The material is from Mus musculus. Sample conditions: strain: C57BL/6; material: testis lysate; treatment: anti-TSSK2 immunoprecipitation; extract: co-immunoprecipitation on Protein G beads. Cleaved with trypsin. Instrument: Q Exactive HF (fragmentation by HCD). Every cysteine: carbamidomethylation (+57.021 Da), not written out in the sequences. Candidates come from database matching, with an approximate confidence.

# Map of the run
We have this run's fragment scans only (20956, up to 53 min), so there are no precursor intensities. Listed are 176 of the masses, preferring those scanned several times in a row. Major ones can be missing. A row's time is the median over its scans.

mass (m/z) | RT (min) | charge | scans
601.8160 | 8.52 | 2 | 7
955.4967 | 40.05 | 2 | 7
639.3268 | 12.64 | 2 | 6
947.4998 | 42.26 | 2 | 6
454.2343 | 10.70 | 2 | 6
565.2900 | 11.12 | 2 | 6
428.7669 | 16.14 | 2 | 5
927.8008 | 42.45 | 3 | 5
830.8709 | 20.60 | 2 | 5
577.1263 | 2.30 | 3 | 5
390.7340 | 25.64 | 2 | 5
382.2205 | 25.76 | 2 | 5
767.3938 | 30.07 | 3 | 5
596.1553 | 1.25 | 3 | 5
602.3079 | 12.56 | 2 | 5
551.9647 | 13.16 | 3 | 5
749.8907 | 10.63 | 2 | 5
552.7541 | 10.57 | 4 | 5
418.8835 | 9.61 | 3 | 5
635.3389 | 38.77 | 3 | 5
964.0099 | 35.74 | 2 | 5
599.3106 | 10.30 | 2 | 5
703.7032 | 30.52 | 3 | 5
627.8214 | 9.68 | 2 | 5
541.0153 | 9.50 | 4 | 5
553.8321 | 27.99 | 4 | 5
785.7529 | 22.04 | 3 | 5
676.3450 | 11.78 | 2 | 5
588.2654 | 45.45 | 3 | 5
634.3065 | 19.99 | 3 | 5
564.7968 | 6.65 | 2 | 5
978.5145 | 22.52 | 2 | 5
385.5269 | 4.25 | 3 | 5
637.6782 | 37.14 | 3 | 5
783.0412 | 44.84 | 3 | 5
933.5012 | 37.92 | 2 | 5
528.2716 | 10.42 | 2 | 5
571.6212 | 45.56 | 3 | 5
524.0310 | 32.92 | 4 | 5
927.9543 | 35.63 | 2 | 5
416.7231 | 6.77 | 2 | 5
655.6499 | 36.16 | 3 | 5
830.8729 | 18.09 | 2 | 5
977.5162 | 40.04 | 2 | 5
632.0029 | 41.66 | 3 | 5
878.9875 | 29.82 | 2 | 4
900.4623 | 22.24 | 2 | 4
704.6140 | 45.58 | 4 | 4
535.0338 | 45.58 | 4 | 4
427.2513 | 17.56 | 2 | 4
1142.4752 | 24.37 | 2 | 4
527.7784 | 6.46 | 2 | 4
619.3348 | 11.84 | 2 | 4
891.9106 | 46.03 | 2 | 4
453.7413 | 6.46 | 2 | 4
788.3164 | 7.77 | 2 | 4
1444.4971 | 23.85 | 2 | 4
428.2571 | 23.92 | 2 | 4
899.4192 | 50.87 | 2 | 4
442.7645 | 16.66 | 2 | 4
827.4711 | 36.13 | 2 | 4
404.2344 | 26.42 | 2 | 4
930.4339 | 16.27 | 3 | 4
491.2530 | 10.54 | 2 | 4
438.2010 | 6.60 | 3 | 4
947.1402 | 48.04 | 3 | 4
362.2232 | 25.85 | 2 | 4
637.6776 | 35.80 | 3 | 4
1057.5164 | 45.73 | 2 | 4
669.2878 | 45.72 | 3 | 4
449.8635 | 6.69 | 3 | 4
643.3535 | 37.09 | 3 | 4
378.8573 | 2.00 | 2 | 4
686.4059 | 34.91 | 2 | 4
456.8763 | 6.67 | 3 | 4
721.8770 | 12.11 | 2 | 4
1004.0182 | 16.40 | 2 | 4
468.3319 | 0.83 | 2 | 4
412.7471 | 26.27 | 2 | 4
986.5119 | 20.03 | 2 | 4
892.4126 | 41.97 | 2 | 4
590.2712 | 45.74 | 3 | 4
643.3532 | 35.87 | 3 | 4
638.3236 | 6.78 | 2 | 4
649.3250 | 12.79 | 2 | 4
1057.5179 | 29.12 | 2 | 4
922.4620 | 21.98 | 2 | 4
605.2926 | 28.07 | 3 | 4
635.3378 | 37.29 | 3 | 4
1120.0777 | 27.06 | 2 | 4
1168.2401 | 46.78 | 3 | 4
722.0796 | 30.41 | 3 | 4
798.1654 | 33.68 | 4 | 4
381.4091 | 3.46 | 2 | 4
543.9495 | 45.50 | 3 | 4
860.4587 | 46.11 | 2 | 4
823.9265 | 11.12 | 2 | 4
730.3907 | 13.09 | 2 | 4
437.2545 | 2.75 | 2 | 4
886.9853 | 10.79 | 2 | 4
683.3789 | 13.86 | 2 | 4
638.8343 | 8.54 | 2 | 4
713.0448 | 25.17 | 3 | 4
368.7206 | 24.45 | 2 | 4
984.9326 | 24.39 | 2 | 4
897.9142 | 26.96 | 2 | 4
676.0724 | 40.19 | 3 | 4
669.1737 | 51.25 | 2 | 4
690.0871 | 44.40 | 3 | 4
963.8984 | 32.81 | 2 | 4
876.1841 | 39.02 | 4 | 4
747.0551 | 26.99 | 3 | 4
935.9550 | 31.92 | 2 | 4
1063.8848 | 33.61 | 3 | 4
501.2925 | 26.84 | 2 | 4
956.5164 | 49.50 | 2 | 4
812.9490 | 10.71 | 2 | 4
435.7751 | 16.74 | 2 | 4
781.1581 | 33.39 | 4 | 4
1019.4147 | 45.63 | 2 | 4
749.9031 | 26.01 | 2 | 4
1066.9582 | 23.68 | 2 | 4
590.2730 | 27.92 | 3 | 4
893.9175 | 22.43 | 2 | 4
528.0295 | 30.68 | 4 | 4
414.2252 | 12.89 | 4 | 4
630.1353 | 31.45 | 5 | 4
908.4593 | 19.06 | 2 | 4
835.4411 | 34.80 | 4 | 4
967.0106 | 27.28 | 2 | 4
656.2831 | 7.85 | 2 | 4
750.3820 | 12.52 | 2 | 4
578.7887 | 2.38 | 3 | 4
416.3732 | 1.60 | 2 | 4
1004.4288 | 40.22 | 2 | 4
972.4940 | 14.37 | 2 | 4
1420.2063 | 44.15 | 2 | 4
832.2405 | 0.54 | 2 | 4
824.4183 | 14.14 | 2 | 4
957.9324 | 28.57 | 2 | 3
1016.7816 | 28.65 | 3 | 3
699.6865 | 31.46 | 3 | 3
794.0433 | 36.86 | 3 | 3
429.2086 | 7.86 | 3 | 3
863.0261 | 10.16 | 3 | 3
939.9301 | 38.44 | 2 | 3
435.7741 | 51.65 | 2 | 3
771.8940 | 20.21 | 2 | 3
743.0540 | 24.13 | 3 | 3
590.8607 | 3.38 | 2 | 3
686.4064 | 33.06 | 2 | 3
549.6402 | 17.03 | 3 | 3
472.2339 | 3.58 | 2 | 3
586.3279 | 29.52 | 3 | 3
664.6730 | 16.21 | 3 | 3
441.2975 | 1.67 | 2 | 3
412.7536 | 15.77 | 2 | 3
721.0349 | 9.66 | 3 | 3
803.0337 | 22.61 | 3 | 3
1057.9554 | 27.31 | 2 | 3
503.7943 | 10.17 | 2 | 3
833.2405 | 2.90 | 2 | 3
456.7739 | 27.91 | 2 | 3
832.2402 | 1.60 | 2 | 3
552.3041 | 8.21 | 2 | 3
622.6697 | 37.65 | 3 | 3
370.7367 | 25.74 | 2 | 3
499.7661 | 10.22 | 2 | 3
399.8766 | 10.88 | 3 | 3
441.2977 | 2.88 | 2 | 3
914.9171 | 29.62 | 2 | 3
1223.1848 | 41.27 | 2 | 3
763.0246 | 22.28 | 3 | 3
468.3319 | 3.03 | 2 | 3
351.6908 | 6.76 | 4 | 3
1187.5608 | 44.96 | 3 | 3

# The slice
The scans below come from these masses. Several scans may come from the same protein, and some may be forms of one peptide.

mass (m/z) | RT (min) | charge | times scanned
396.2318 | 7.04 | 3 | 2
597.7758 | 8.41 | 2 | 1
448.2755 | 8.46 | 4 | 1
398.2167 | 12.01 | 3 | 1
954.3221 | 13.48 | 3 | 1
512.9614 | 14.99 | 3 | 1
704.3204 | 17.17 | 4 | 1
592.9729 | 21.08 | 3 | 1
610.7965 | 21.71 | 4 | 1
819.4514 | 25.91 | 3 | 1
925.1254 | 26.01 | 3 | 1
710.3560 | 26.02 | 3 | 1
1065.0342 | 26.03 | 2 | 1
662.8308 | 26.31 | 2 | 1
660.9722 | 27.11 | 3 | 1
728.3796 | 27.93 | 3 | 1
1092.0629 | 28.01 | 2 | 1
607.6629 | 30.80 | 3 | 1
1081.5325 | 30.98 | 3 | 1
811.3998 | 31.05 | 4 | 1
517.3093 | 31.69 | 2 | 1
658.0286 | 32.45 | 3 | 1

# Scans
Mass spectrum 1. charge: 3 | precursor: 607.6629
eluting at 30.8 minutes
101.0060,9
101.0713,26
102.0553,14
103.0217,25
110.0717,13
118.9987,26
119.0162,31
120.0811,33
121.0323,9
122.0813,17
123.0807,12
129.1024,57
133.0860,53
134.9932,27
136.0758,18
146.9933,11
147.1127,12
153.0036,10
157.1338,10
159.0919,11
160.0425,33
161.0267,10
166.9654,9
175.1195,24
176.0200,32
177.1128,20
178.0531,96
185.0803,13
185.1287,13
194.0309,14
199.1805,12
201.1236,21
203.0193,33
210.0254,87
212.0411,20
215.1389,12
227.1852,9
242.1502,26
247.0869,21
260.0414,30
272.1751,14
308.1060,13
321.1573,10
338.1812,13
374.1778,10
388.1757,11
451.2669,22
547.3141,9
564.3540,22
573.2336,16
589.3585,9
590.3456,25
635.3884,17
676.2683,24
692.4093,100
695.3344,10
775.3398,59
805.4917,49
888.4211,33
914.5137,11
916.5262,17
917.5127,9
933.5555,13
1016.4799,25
Interpretation: CTREEVLQLGALIYR (0.99)
From: Unconventional myosin-VIIa (Myo7a, P97479)
Ion assignments: 101.0713 imm Q, 102.0553 imm E, 136.0758 imm Y, 175.1195 y1, 242.1502 int(LGA), 321.1573 y2-NH3, 338.1812 y2, 388.1757 b6^2, 451.2669 y3, 547.3141 y4-NH3, 564.3540 y4, 635.3884 y5, 676.2683 b5, 692.4093 y6, 775.3398 b6, 805.4917 y7, 888.4211 b7, 916.5262 y8-NH3, 933.5555 y8, 1016.4799 b8

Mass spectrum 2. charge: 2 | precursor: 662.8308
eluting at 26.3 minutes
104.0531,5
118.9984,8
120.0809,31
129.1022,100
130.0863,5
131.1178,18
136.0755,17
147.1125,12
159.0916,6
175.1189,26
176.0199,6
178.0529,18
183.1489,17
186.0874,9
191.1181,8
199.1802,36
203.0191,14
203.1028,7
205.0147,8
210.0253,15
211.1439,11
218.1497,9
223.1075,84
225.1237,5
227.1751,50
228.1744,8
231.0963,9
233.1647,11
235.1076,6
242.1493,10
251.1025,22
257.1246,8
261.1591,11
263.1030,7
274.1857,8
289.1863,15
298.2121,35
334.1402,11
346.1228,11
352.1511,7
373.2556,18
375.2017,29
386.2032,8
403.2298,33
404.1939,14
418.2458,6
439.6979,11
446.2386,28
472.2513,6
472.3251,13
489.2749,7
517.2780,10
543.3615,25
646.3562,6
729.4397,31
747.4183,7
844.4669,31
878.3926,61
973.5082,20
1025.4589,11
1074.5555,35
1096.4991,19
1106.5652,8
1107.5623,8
Interpretation: SYTEDWAVVVR (0.99)
From: Dedicator of cytokinesis protein 7 (Dock7, Q8R1A4)
Ion assignments: 136.0755 imm Y, 159.0916 imm W, 175.1189 y1, 223.1075 a2, 251.1025 b2, 274.1857 y2, 298.2121 int(VVV), 334.1402 b3-H2O, 346.1228 int(TED), 352.1511 b3, 373.2556 y3, 472.3251 y4, 543.3615 y5, 729.4397 y6, 844.4669 y7, 973.5082 y8, 1074.5555 y9

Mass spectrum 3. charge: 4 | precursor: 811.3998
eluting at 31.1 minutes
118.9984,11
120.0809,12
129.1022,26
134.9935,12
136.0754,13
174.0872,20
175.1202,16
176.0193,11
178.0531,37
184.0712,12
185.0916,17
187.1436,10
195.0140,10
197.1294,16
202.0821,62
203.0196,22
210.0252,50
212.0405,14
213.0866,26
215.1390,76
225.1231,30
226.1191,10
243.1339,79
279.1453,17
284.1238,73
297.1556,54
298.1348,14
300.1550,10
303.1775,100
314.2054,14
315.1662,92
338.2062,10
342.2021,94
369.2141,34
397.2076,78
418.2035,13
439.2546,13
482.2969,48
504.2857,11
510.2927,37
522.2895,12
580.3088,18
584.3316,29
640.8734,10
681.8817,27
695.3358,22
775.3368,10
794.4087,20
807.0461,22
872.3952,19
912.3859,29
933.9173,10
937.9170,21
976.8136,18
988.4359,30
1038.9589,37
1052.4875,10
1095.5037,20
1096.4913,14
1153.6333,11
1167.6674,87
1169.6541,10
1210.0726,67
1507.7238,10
Interpretation: NSLPDALLPNLLDRTPNEEIDHQNDDQR (0.90)
From: Dedicator of cytokinesis protein 7 (Dock7, Q8R1A4)
Ion assignments: 174.0872 a2, 175.1202 y1, 184.0712 b2-H2O, 202.0821 b2, 284.1238 int(PDA), 297.1556 b3-H2O, 298.1348 b3-NH3, 300.1550 int(DAL), 303.1775 y2, 315.1662 b3, 342.2021 int(LLD), 397.2076 int(LPDA), 418.2035 y3, 510.2927 int(PDALL), 775.3368 y6, 807.0461 y20^3, 912.3859 y7, 933.9173 y15^2, 976.8136 y25^3, 1038.9589 y17-H2O^2, 1095.5037 y18-H2O^2, 1210.0726 y20^2

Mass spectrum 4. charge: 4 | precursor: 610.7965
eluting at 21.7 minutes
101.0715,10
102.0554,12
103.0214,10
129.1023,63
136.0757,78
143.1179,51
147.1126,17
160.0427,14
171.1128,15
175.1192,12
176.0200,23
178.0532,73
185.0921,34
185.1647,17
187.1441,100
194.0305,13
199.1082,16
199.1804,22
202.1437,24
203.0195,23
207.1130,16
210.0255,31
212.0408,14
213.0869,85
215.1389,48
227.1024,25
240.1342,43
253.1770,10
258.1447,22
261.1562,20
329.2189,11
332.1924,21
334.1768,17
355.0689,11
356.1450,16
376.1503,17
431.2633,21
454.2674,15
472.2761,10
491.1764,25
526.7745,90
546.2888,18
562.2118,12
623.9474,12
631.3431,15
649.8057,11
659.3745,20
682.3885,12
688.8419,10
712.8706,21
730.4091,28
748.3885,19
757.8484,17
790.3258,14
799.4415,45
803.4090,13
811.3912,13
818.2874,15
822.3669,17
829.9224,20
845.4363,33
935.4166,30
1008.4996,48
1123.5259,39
Interpretation: TLVSAVPEESEMDPHVRDCIR (0.90)
From: Dedicator of cytokinesis protein 7 (Dock7, Q8R1A4)
Ion assignments: 102.0554 imm E, 175.1192 y1, 187.1441 a2, 215.1389 b2, 240.1342 int(VSA-H2O), 258.1447 int(VSA), 356.1450 int(PEE), 454.2674 b5-H2O, 472.2761 b5, 526.7745 y8^2, 623.9474 y15^3, 649.8057 y10^2, 757.8484 y12^2, 822.3669 y13^2, 935.4166 y15^2

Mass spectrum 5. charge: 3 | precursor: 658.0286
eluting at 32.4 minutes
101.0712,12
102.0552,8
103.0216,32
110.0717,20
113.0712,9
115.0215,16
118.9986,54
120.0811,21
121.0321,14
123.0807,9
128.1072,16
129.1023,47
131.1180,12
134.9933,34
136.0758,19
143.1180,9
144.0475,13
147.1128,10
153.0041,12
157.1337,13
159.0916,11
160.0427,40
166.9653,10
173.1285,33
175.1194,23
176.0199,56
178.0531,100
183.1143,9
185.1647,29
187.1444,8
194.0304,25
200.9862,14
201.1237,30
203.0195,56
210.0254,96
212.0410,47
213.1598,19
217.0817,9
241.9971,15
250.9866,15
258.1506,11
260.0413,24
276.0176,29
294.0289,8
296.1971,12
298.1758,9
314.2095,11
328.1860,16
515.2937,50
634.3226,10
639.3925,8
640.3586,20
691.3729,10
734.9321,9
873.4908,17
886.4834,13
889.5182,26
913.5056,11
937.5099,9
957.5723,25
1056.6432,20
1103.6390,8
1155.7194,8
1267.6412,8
Interpretation: VTDSTGQQVVGELLKLER (0.90)
From: WD repeat-containing protein 35 (Wdr35, Q8BND3)
Ion assignments: 101.0712 imm Q, 102.0552 imm E, 173.1285 a2, 175.1194 y1, 183.1143 b2-H2O, 201.1237 b2, 734.9321 y13^2, 886.4834 y16^2, 957.5723 y8, 1056.6432 y9, 1155.7194 y10

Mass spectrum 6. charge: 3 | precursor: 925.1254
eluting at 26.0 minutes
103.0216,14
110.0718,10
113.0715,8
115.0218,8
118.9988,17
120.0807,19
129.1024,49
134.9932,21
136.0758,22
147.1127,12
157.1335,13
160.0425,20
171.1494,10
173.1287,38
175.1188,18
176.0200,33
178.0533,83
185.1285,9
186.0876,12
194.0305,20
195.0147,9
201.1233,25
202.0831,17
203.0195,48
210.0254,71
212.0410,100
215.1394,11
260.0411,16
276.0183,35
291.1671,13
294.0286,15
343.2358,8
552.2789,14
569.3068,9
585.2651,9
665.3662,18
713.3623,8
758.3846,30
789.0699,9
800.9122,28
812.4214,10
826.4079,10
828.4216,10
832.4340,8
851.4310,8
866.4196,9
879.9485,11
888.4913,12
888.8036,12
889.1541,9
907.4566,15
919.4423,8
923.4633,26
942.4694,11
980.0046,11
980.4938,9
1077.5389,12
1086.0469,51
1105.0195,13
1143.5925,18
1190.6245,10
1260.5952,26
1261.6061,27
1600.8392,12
Interpretation: SLSNSNPDISGTPTSPDDEVRSIIGSK (0.90)
From: Dedicator of cytokinesis protein 7 (Dock7, Q8R1A4)
Ion assignments: 129.1024 y1-H2O, 147.1127 y1, 173.1287 a2, 201.1233 b2, 291.1671 y3, 585.2651 b6-H2O, 800.9122 y15^2, 851.4310 y16^2, 879.9485 y17^2, 919.4423 precursor-NH3^3, 923.4633 y18^2, 980.0046 y19^2, 1077.5389 y21-NH3^2, 1086.0469 y21^2, 1261.6061 b25-H2O^2

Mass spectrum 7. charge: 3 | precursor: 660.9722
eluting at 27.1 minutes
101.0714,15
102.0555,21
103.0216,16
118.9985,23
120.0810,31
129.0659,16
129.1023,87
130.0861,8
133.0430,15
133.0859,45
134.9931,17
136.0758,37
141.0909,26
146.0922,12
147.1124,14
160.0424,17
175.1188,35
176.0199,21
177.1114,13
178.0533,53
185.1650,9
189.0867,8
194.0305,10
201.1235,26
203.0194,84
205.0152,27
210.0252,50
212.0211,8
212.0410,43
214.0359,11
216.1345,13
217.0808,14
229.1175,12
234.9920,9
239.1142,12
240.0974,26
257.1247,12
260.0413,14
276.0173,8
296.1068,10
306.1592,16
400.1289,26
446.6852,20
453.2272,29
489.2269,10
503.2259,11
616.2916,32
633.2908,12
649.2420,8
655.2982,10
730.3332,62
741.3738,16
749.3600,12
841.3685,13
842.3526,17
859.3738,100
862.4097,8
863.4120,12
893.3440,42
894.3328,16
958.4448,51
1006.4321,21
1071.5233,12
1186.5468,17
Interpretation: QQCYSKDIVENYFMR (0.99)
From: Transcription intermediary factor 1-beta (Trim28, Q62318)
Ion assignments: 101.0714 a1, 102.0555 imm E, 120.0810 imm F, 133.0430 imm C(cam), 136.0758 imm Y, 175.1188 y1, 201.1235 int(DI-CO), 216.1345 int(SK), 229.1175 int(DI), 239.1142 b2-H2O, 240.0974 b2-NH3, 257.1247 b2, 306.1592 y2, 400.1289 b3-NH3, 446.6852 b7-H2O^2, 453.2272 y3, 503.2259 b8-H2O^2, 616.2916 y4, 649.2420 b5-H2O, 655.2982 precursor-NH3^3, 730.3332 y5, 841.3685 y6-H2O, 842.3526 y6-NH3, 859.3738 y6, 893.3440 b7-NH3, 958.4448 y7, 1006.4321 b8-NH3, 1071.5233 y8, 1186.5468 y9

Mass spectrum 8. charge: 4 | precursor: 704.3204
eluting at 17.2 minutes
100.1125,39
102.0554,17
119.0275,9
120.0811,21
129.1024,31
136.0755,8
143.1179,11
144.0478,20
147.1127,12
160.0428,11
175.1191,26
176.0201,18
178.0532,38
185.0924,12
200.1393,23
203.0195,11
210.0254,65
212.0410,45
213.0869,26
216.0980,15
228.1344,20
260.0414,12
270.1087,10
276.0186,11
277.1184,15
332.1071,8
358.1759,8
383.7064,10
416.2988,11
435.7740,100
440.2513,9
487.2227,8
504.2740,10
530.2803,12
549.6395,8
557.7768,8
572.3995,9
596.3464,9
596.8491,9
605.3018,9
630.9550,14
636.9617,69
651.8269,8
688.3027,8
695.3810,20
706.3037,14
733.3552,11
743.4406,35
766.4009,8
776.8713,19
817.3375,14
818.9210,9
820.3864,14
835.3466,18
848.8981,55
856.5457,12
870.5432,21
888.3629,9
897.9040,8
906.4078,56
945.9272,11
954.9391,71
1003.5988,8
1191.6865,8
Interpretation: QVFESDEAPDGSSYQDEQDDLKRR (0.99)
From: Dedicator of cytokinesis protein 7 (Dock7, Q8R1A4)
Ion assignments: 102.0554 imm E, 120.0811 imm F, 136.0755 imm Y, 175.1191 y1, 185.0924 int(PD-CO), 200.1393 a2, 213.0869 int(PD), 228.1344 b2, 270.1087 int(PDG), 277.1184 int(FE), 332.1071 int(ESD), 358.1759 b3-NH3, 487.2227 b4-NH3, 530.2803 y8^2, 572.3995 y4, 636.9617 y16^3, 651.8269 y10^2, 706.3037 b6, 733.3552 y11^2, 776.8713 y12^2, 817.3375 b7-H2O, 820.3864 y13^2, 835.3466 b7, 848.8981 y14^2, 897.9040 y15-NH3^2, 906.4078 y15^2, 945.9272 y16-H2O^2, 954.9391 y16^2

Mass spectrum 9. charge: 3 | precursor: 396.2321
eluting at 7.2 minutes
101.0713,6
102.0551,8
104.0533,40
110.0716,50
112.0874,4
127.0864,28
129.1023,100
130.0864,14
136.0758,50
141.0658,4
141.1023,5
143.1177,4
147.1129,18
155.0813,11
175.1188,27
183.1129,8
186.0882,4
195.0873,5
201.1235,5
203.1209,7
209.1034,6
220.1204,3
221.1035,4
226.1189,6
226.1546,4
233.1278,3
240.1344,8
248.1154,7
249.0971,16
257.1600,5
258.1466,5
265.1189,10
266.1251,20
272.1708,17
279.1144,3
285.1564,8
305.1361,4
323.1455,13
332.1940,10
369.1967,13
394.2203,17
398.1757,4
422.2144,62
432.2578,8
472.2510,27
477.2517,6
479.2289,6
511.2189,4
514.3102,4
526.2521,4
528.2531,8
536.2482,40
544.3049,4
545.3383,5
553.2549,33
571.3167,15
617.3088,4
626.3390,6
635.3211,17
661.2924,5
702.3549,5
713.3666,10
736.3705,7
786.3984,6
Interpretation: KEIEAAIERK (0.80); LSRDPSIISAK (0.05)
From: Transcription factor RelB (Relb, Q04863), if the peptide is right
Ion assignments (best match): 102.0551 imm E, 112.0874 imm R-NH3, 129.1023 y1-H2O, 130.0864 y1-NH3, 147.1129 y1, 240.1344 b2-H2O, 258.1466 b2, 432.2578 y3, 545.3383 y4, 571.3167 b5

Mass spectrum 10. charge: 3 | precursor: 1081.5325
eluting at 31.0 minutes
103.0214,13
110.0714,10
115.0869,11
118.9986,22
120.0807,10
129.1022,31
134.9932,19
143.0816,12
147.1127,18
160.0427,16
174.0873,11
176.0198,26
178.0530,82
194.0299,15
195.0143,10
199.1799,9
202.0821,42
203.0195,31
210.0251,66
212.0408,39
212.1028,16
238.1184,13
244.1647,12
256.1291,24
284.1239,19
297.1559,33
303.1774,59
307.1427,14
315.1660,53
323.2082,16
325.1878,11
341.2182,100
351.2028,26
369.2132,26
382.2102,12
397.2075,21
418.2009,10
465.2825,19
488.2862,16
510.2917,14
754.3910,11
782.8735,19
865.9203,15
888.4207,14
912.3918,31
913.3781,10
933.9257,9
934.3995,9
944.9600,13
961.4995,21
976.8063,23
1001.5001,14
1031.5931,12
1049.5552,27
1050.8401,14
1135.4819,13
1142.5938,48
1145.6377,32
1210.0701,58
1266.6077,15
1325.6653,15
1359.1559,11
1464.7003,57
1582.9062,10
Same neutral mass as scan 3, at another charge and at about the same time. The peaks in common include scan 3's b2, b3, y2, y3, y7, y15^2, y20^2 and y25^3.
Interpretation: NSLPDALLPNLLDRTPNEEIDHQNDDQR (0.90)
From: Dedicator of cytokinesis protein 7 (Dock7, Q8R1A4)
Ion assignments: 110.0714 imm H, 174.0873 a2, 202.0821 b2, 284.1239 int(PDA), 297.1559 b3-H2O, 303.1774 y2, 315.1660 b3, 325.1878 int(LPN), 341.2182 int(NLL), 397.2075 int(LPDA), 418.2009 y3, 510.2917 int(PDALL), 912.3918 y7, 933.9257 y15^2, 976.8063 y25^3, 1210.0701 y20^2, 1266.6077 y21^2, 1464.7003 y25^2

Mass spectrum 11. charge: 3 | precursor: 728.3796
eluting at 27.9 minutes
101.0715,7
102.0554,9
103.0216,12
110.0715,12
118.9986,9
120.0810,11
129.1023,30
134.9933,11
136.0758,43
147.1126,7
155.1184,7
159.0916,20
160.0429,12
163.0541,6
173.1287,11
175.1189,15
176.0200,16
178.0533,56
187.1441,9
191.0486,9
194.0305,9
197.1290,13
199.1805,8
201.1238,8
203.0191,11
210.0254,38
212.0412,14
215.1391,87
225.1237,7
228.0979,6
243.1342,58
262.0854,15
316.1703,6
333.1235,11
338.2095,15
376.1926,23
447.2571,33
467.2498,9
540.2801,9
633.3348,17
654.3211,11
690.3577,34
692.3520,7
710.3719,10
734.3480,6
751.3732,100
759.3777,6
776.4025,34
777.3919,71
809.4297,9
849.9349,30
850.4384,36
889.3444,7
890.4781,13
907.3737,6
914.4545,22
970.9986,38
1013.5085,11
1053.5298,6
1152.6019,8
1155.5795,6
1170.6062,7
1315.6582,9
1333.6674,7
Interpretation: EILEFPARDVYVPNTTYR (0.99)
From: Dedicator of cytokinesis protein 7 (Dock7, Q8R1A4)
Ion assignments: 102.0554 a1, 120.0810 imm F, 136.0758 imm Y, 175.1189 y1, 197.1290 int(VP), 215.1391 a2, 225.1237 b2-H2O, 243.1342 b2, 338.2095 b3-H2O, 376.1926 y6^2, 467.2498 b4-H2O, 540.2801 y4, 654.3211 y5, 692.3520 y11^2, 734.3480 y6-NH3, 751.3732 y6, 776.4025 y13^2, 849.9349 y14^2, 850.4384 y7, 914.4545 y15^2, 970.9986 y16^2, 1013.5085 y8, 1053.5298 b9-H2O, 1152.6019 b10-H2O, 1170.6062 b10, 1315.6582 b11-H2O, 1333.6674 b11

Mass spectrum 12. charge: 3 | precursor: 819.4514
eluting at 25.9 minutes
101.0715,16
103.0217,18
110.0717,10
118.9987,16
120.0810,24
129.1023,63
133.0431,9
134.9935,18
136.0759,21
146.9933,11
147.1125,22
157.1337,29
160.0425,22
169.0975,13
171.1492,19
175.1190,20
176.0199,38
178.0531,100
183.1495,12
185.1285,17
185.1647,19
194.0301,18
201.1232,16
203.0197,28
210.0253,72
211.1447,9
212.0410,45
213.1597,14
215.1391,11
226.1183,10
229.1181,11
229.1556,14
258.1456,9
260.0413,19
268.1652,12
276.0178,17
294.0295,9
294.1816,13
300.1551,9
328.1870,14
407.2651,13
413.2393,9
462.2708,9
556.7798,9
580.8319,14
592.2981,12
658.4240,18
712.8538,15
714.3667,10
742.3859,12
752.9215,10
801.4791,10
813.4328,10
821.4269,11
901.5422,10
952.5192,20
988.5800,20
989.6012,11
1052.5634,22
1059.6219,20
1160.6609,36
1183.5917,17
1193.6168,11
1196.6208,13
Interpretation: AIQGTRDPICAITASDKTLIVGR (0.99)
From: WD repeat-containing protein 35 (Wdr35, Q8BND3)
Ion assignments: 101.0715 imm Q, 133.0431 imm C(cam), 157.1337 a2, 175.1190 y1, 185.1285 b2, 556.7798 b10^2, 580.8319 y11^2, 592.2981 b11^2, 658.4240 y6, 742.3859 b7, 752.9215 y14^2, 813.4328 precursor-H2O^3, 821.4269 b8-H2O, 901.5422 y8, 952.5192 b9, 988.5800 y9, 1059.6219 y10, 1160.6609 y11, 1183.5917 b11

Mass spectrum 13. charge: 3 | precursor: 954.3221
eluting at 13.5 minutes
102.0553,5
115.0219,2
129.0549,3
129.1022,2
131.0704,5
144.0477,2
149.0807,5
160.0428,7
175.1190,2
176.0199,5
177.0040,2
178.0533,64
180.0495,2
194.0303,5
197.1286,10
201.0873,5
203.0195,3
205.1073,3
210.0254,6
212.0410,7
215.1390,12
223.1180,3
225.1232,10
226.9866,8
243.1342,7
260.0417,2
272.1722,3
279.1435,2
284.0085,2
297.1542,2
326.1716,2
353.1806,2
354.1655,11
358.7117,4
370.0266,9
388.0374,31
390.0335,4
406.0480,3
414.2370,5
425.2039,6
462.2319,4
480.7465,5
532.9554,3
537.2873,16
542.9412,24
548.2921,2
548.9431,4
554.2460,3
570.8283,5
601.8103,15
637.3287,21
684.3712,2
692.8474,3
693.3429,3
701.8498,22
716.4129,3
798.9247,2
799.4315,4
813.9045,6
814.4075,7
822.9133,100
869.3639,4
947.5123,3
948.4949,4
Interpretation: no reliable match

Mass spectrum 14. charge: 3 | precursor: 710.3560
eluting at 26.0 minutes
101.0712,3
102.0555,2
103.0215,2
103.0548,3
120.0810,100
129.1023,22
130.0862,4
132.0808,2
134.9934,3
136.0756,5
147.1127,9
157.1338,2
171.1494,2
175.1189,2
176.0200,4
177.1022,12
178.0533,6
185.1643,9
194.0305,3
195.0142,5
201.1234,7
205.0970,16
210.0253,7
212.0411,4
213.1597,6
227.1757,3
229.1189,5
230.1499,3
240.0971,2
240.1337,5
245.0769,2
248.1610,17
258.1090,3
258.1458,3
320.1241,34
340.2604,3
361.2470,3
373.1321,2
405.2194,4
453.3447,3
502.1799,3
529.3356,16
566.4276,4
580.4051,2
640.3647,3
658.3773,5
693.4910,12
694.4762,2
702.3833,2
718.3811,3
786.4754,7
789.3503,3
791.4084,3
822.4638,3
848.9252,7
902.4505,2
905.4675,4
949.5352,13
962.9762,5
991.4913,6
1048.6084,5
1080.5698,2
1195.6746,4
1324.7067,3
Interpretation: FGDLDEQEFVYKEPAITK (0.99)
From: Dedicator of cytokinesis protein 7 (Dock7, Q8R1A4) (or a close relative)
Ion assignments: 101.0712 imm Q, 102.0555 imm E, 120.0810 imm F, 129.1023 y1-H2O, 130.0862 y1-NH3, 136.0756 imm Y, 147.1127 y1, 177.1022 a2, 201.1234 int(DL-CO), 205.0970 b2, 229.1189 int(DL), 230.1499 y2-H2O, 240.0971 int(EQ-H2O), 240.1337 int(KE-H2O), 245.0769 int(DE), 248.1610 y2, 258.1090 int(EQ), 258.1458 int(KE), 320.1241 b3, 361.2470 y3, 502.1799 int(DEQE), 529.3356 y5, 640.3647 y6-H2O, 658.3773 y6, 718.3811 y12-NH3^2, 786.4754 y7, 791.4084 y13^2, 848.9252 y14^2, 905.4675 y15^2, 949.5352 y8, 962.9762 y16^2, 991.4913 y17^2, 1048.6084 y9, 1195.6746 y10, 1324.7067 y11

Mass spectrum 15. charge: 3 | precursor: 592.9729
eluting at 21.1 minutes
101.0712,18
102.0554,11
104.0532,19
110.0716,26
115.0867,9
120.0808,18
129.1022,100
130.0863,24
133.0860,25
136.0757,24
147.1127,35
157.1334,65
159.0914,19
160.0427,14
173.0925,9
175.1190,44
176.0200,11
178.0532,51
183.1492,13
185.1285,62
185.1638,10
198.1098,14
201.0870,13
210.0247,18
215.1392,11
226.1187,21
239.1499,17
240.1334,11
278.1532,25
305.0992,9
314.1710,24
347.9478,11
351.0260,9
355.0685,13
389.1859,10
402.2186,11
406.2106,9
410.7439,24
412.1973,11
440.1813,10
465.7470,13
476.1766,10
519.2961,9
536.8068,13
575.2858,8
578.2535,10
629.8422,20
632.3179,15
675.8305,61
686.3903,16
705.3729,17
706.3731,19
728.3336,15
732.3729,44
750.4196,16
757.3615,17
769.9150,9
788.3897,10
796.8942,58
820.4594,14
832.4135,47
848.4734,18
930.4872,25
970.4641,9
Interpretation: LAEISHRLEGFYGER (0.99)
From: Dedicator of cytokinesis protein 7 (Dock7, Q8R1A4)
Ion assignments: 102.0554 imm E, 110.0716 imm H, 120.0808 imm F, 136.0757 imm Y, 157.1334 a2, 175.1190 y1, 185.1285 b2, 314.1710 b3, 632.3179 y10^2, 675.8305 y11^2, 728.3336 y6, 732.3729 y12^2, 796.8942 y13^2, 832.4135 y14^2, 970.4641 y8

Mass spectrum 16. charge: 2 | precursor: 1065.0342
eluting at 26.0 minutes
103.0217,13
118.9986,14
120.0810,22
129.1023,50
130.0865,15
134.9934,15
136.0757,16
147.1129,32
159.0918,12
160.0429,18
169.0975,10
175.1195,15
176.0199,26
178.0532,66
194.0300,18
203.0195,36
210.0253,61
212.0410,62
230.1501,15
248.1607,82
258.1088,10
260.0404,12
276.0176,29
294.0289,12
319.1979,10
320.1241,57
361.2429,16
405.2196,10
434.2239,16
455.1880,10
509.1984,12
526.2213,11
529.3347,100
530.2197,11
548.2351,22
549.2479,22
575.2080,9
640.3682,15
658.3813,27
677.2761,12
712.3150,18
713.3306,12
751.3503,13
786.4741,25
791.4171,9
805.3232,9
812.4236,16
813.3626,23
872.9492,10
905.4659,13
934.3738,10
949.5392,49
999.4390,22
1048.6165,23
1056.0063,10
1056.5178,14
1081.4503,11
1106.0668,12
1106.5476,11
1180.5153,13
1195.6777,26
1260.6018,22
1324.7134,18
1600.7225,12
Same neutral mass as scan 14, in a different charge state and at about the same time. The peaks in common include that scan's y6, y7, y8, y9, y10, y11, y13^2 and y15^2.
Interpretation: FGDLDEQEFVYKEPAITK (0.90)
From: Dedicator of cytokinesis protein 7 (Dock7, Q8R1A4) (or a close relative)
Ion assignments: 120.0810 imm F, 129.1023 y1-H2O, 130.0865 y1-NH3, 136.0757 imm Y, 147.1129 y1, 169.0975 int(PA), 230.1501 y2-H2O, 248.1607 y2, 258.1088 int(EQ), 320.1241 b3, 361.2429 y3, 529.3347 y5, 530.2197 b5-H2O, 548.2351 b5, 640.3682 y6-H2O, 658.3813 y6, 677.2761 b6, 786.4741 y7, 791.4171 y13^2, 805.3232 b7, 905.4659 y15^2, 934.3738 b8, 949.5392 y8, 1048.6165 y9, 1056.0063 precursor-H2O^2, 1056.5178 precursor-NH3^2, 1081.4503 b9, 1180.5153 b10, 1195.6777 y10, 1324.7134 y11, 1600.7225 b13

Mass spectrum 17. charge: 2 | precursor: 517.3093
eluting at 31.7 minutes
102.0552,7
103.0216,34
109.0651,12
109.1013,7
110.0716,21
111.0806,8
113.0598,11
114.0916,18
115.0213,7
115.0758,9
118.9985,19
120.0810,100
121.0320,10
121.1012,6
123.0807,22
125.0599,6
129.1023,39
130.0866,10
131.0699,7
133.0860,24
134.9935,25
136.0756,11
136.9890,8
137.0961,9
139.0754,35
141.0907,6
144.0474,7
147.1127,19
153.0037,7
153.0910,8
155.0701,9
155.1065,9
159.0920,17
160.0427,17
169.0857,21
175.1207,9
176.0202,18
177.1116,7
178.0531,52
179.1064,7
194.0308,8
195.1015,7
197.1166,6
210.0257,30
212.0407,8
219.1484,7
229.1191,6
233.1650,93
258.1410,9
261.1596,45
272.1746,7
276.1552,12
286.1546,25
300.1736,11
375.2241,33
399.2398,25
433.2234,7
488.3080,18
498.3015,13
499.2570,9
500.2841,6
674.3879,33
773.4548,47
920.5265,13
Interpretation: LFVWIVEK (0.99)
From: Unconventional myosin-VIIa (Myo7a, P97479)
Ion assignments: 102.0552 imm E, 120.0810 imm F, 129.1023 y1-H2O, 130.0866 y1-NH3, 147.1127 y1, 159.0920 imm W, 233.1650 a2, 261.1596 b2, 276.1552 y2, 375.2241 y3, 399.2398 int(VWI), 433.2234 int(FVW), 488.3080 y4, 674.3879 y5, 773.4548 y6, 920.5265 y7

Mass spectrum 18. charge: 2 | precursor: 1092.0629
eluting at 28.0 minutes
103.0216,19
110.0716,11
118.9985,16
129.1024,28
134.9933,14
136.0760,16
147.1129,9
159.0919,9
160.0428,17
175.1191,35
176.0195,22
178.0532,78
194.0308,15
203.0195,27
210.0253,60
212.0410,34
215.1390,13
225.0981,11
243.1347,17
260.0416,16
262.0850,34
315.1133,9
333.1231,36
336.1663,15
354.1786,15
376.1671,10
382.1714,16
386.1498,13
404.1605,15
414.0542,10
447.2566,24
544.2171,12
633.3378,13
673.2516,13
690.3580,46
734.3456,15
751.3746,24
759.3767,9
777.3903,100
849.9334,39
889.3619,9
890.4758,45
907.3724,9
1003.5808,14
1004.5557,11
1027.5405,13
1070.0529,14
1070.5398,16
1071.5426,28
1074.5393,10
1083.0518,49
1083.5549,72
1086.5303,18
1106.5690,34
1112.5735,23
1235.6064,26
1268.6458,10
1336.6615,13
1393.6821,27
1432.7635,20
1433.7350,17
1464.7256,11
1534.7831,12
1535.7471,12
Same neutral mass as scan 11, at another charge and at about the same time. Recurring here: scan 11's b2, y1, y6 and y14^2.
Interpretation: EILEFPARDVYVPNTTYR (0.90)
From: Dedicator of cytokinesis protein 7 (Dock7, Q8R1A4)
Ion assignments: 136.0760 imm Y, 175.1191 y1, 215.1390 a2, 243.1347 b2, 734.3456 y6-NH3, 751.3746 y6, 849.9334 y14^2, 1027.5405 y17^2, 1071.5426 b9, 1083.0518 precursor-H2O^2, 1083.5549 precursor-NH3^2, 1112.5735 y9

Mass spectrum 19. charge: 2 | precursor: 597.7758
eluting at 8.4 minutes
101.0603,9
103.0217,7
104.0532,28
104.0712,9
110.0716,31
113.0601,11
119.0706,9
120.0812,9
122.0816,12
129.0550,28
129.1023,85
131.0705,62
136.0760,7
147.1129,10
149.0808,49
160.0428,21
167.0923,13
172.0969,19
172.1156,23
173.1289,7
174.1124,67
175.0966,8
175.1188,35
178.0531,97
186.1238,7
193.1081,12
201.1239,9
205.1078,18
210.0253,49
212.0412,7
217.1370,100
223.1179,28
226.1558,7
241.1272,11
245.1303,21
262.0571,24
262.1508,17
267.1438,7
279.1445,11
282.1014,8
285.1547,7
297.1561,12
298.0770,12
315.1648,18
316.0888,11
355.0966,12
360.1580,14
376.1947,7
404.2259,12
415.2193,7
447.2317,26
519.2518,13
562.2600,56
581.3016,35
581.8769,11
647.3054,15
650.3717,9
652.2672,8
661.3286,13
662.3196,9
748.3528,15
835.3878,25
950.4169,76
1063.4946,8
Interpretation: MLDSTQDQTR (0.99)
From: RING finger protein 17 (Rnf17, Q99MV7)
Ion assignments: 104.0532 imm M, 175.1188 y1, 217.1370 a2, 245.1303 b2, 360.1580 b3, 404.2259 y3, 519.2518 y4, 647.3054 y5, 748.3528 y6, 835.3878 y7, 950.4169 y8, 1063.4946 y9

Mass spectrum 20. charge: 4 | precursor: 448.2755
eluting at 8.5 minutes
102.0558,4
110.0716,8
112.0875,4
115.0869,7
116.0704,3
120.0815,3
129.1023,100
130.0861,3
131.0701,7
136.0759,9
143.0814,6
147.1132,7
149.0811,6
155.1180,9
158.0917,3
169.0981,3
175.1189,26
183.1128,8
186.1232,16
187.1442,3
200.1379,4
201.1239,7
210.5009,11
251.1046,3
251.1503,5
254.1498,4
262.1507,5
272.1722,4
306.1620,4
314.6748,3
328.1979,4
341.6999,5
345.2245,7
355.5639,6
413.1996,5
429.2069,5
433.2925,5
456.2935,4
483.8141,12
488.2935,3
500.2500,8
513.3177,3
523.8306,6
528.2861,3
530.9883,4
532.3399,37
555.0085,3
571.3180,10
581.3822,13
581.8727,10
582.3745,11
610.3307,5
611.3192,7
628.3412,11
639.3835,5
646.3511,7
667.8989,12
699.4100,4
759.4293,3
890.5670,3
Interpretation: KAPPLLEGAPFRLKPR (0.90)
From: Transcription initiation factor TFIID subunit 6 (Taf6, Q62311)
Ion assignments: 102.0558 imm E, 112.0875 imm R-NH3, 120.0815 imm F, 158.0917 y1-NH3, 175.1189 y1, 183.1128 b2-NH3, 200.1379 b2, 272.1722 y2, 530.9883 y14^3

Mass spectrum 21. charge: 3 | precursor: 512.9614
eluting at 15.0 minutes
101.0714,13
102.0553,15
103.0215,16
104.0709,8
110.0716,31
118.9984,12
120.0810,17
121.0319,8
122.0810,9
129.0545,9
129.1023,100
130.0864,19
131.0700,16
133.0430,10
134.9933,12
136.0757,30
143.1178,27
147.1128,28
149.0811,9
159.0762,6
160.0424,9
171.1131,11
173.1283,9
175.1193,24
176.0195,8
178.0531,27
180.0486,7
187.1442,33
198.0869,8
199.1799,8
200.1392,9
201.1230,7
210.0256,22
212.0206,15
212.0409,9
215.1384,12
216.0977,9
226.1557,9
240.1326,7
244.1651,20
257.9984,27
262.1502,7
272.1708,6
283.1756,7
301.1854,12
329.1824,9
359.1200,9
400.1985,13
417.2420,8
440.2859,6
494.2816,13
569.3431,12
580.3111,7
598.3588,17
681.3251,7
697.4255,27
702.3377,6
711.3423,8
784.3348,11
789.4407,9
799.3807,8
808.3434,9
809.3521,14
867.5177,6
Interpretation: KYSQIKDATILEK (0.60)
From: RING finger protein 17 (Rnf17, Q99MV7), if the peptide is right
Ion assignments: 101.0714 imm Q, 102.0553 imm E, 129.1023 y1-H2O, 130.0864 y1-NH3, 136.0757 imm Y, 147.1128 y1, 789.4407 y7

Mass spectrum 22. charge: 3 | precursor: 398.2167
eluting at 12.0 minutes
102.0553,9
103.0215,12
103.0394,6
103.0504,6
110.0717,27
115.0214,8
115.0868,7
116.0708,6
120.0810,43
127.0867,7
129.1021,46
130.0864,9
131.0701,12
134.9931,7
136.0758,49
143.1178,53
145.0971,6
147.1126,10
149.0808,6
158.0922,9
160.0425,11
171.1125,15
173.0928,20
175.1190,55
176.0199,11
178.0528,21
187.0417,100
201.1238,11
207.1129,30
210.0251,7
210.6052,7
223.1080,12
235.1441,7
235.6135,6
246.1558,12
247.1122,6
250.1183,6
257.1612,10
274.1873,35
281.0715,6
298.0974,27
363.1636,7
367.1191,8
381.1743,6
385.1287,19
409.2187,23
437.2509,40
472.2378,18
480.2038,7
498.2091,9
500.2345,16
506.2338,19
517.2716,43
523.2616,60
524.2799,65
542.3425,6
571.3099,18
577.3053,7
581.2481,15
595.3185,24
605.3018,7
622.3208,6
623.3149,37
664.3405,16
Interpretation: VKEDVVNYAR (0.99)
From: Unconventional myosin-VIIa (Myo7a, P97479)
Ion assignments: 102.0553 imm E, 136.0758 imm Y, 158.0922 y1-NH3, 175.1190 y1, 246.1558 y2, 409.2187 y3, 472.2378 b4, 506.2338 y4-NH3, 523.2616 y4, 571.3099 b5, 605.3018 y5-NH3
Looks chimeric with: CHSLTASYVR [z=3] - 274.1873 y2, 298.0974 b2, 385.1287 b3, 437.2509 y3, 498.2091 b4, 524.2799 y4, 595.3185 y5

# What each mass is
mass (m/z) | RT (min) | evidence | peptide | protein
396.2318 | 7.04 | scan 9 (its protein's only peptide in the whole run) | KEIEAAIERK (uncertain) | Relb, if the peptide is right (rests on one peptide)
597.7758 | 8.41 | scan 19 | MLDSTQDQTR | Rnf17
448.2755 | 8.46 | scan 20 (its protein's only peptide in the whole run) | KAPPLLEGAPFRLKPR | Taf6 (rests on one peptide)
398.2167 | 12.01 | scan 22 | VKEDVVNYAR | Myo7a
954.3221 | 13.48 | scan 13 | no label | -
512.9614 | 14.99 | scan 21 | KYSQIKDATILEK (uncertain) | Rnf17, if the peptide is right
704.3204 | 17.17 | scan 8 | QVFESDEAPDGSSYQDEQDDLKRR | Dock7
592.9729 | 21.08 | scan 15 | LAEISHRLEGFYGER | Dock7
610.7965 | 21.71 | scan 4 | TLVSAVPEESEMDPHVRDCIR | Dock7
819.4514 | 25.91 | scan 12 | AIQGTRDPICAITASDKTLIVGR | Wdr35
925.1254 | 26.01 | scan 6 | SLSNSNPDISGTPTSPDDEVRSIIGSK | Dock7
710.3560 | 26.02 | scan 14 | FGDLDEQEFVYKEPAITK | Dock7 (or a close relative)
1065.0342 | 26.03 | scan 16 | FGDLDEQEFVYKEPAITK | Dock7 (or a close relative)
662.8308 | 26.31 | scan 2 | SYTEDWAVVVR | Dock7
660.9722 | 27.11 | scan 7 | QQCYSKDIVENYFMR | Trim28
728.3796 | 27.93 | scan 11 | EILEFPARDVYVPNTTYR | Dock7
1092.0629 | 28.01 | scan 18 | EILEFPARDVYVPNTTYR | Dock7
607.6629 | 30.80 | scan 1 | CTREEVLQLGALIYR | Myo7a
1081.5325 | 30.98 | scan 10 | NSLPDALLPNLLDRTPNEEIDHQNDDQR | Dock7
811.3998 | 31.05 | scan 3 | NSLPDALLPNLLDRTPNEEIDHQNDDQR | Dock7
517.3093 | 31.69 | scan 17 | LFVWIVEK | Myo7a
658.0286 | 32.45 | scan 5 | VTDSTGQQVVGELLKLER | Wdr35

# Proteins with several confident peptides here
- Scans 1, 17 and 22: 3 peptides of Unconventional myosin-VIIa (Myo7a, P97479). These scans cover residues 406-413, 1454-1463 and 2029-2043 of its 2215 residues.
- Scans 2, 3, 4, 6, 8, 10, 11, 14, 15, 16 and 18: 8 peptides of Dedicator of cytokinesis protein 7 (Dock7, Q8R1A4). These scans cover residues 98-129, 156-179, 200-227, 544-561, 896-922 and 1842-1874 of its 2130 residues. 1 of the peptides could also come from a close relative.
- Scans 5 and 12: 2 peptides of WD repeat-containing protein 35 (Wdr35, Q8BND3). These scans cover residues 499-521 and 576-593 of its 1181 residues.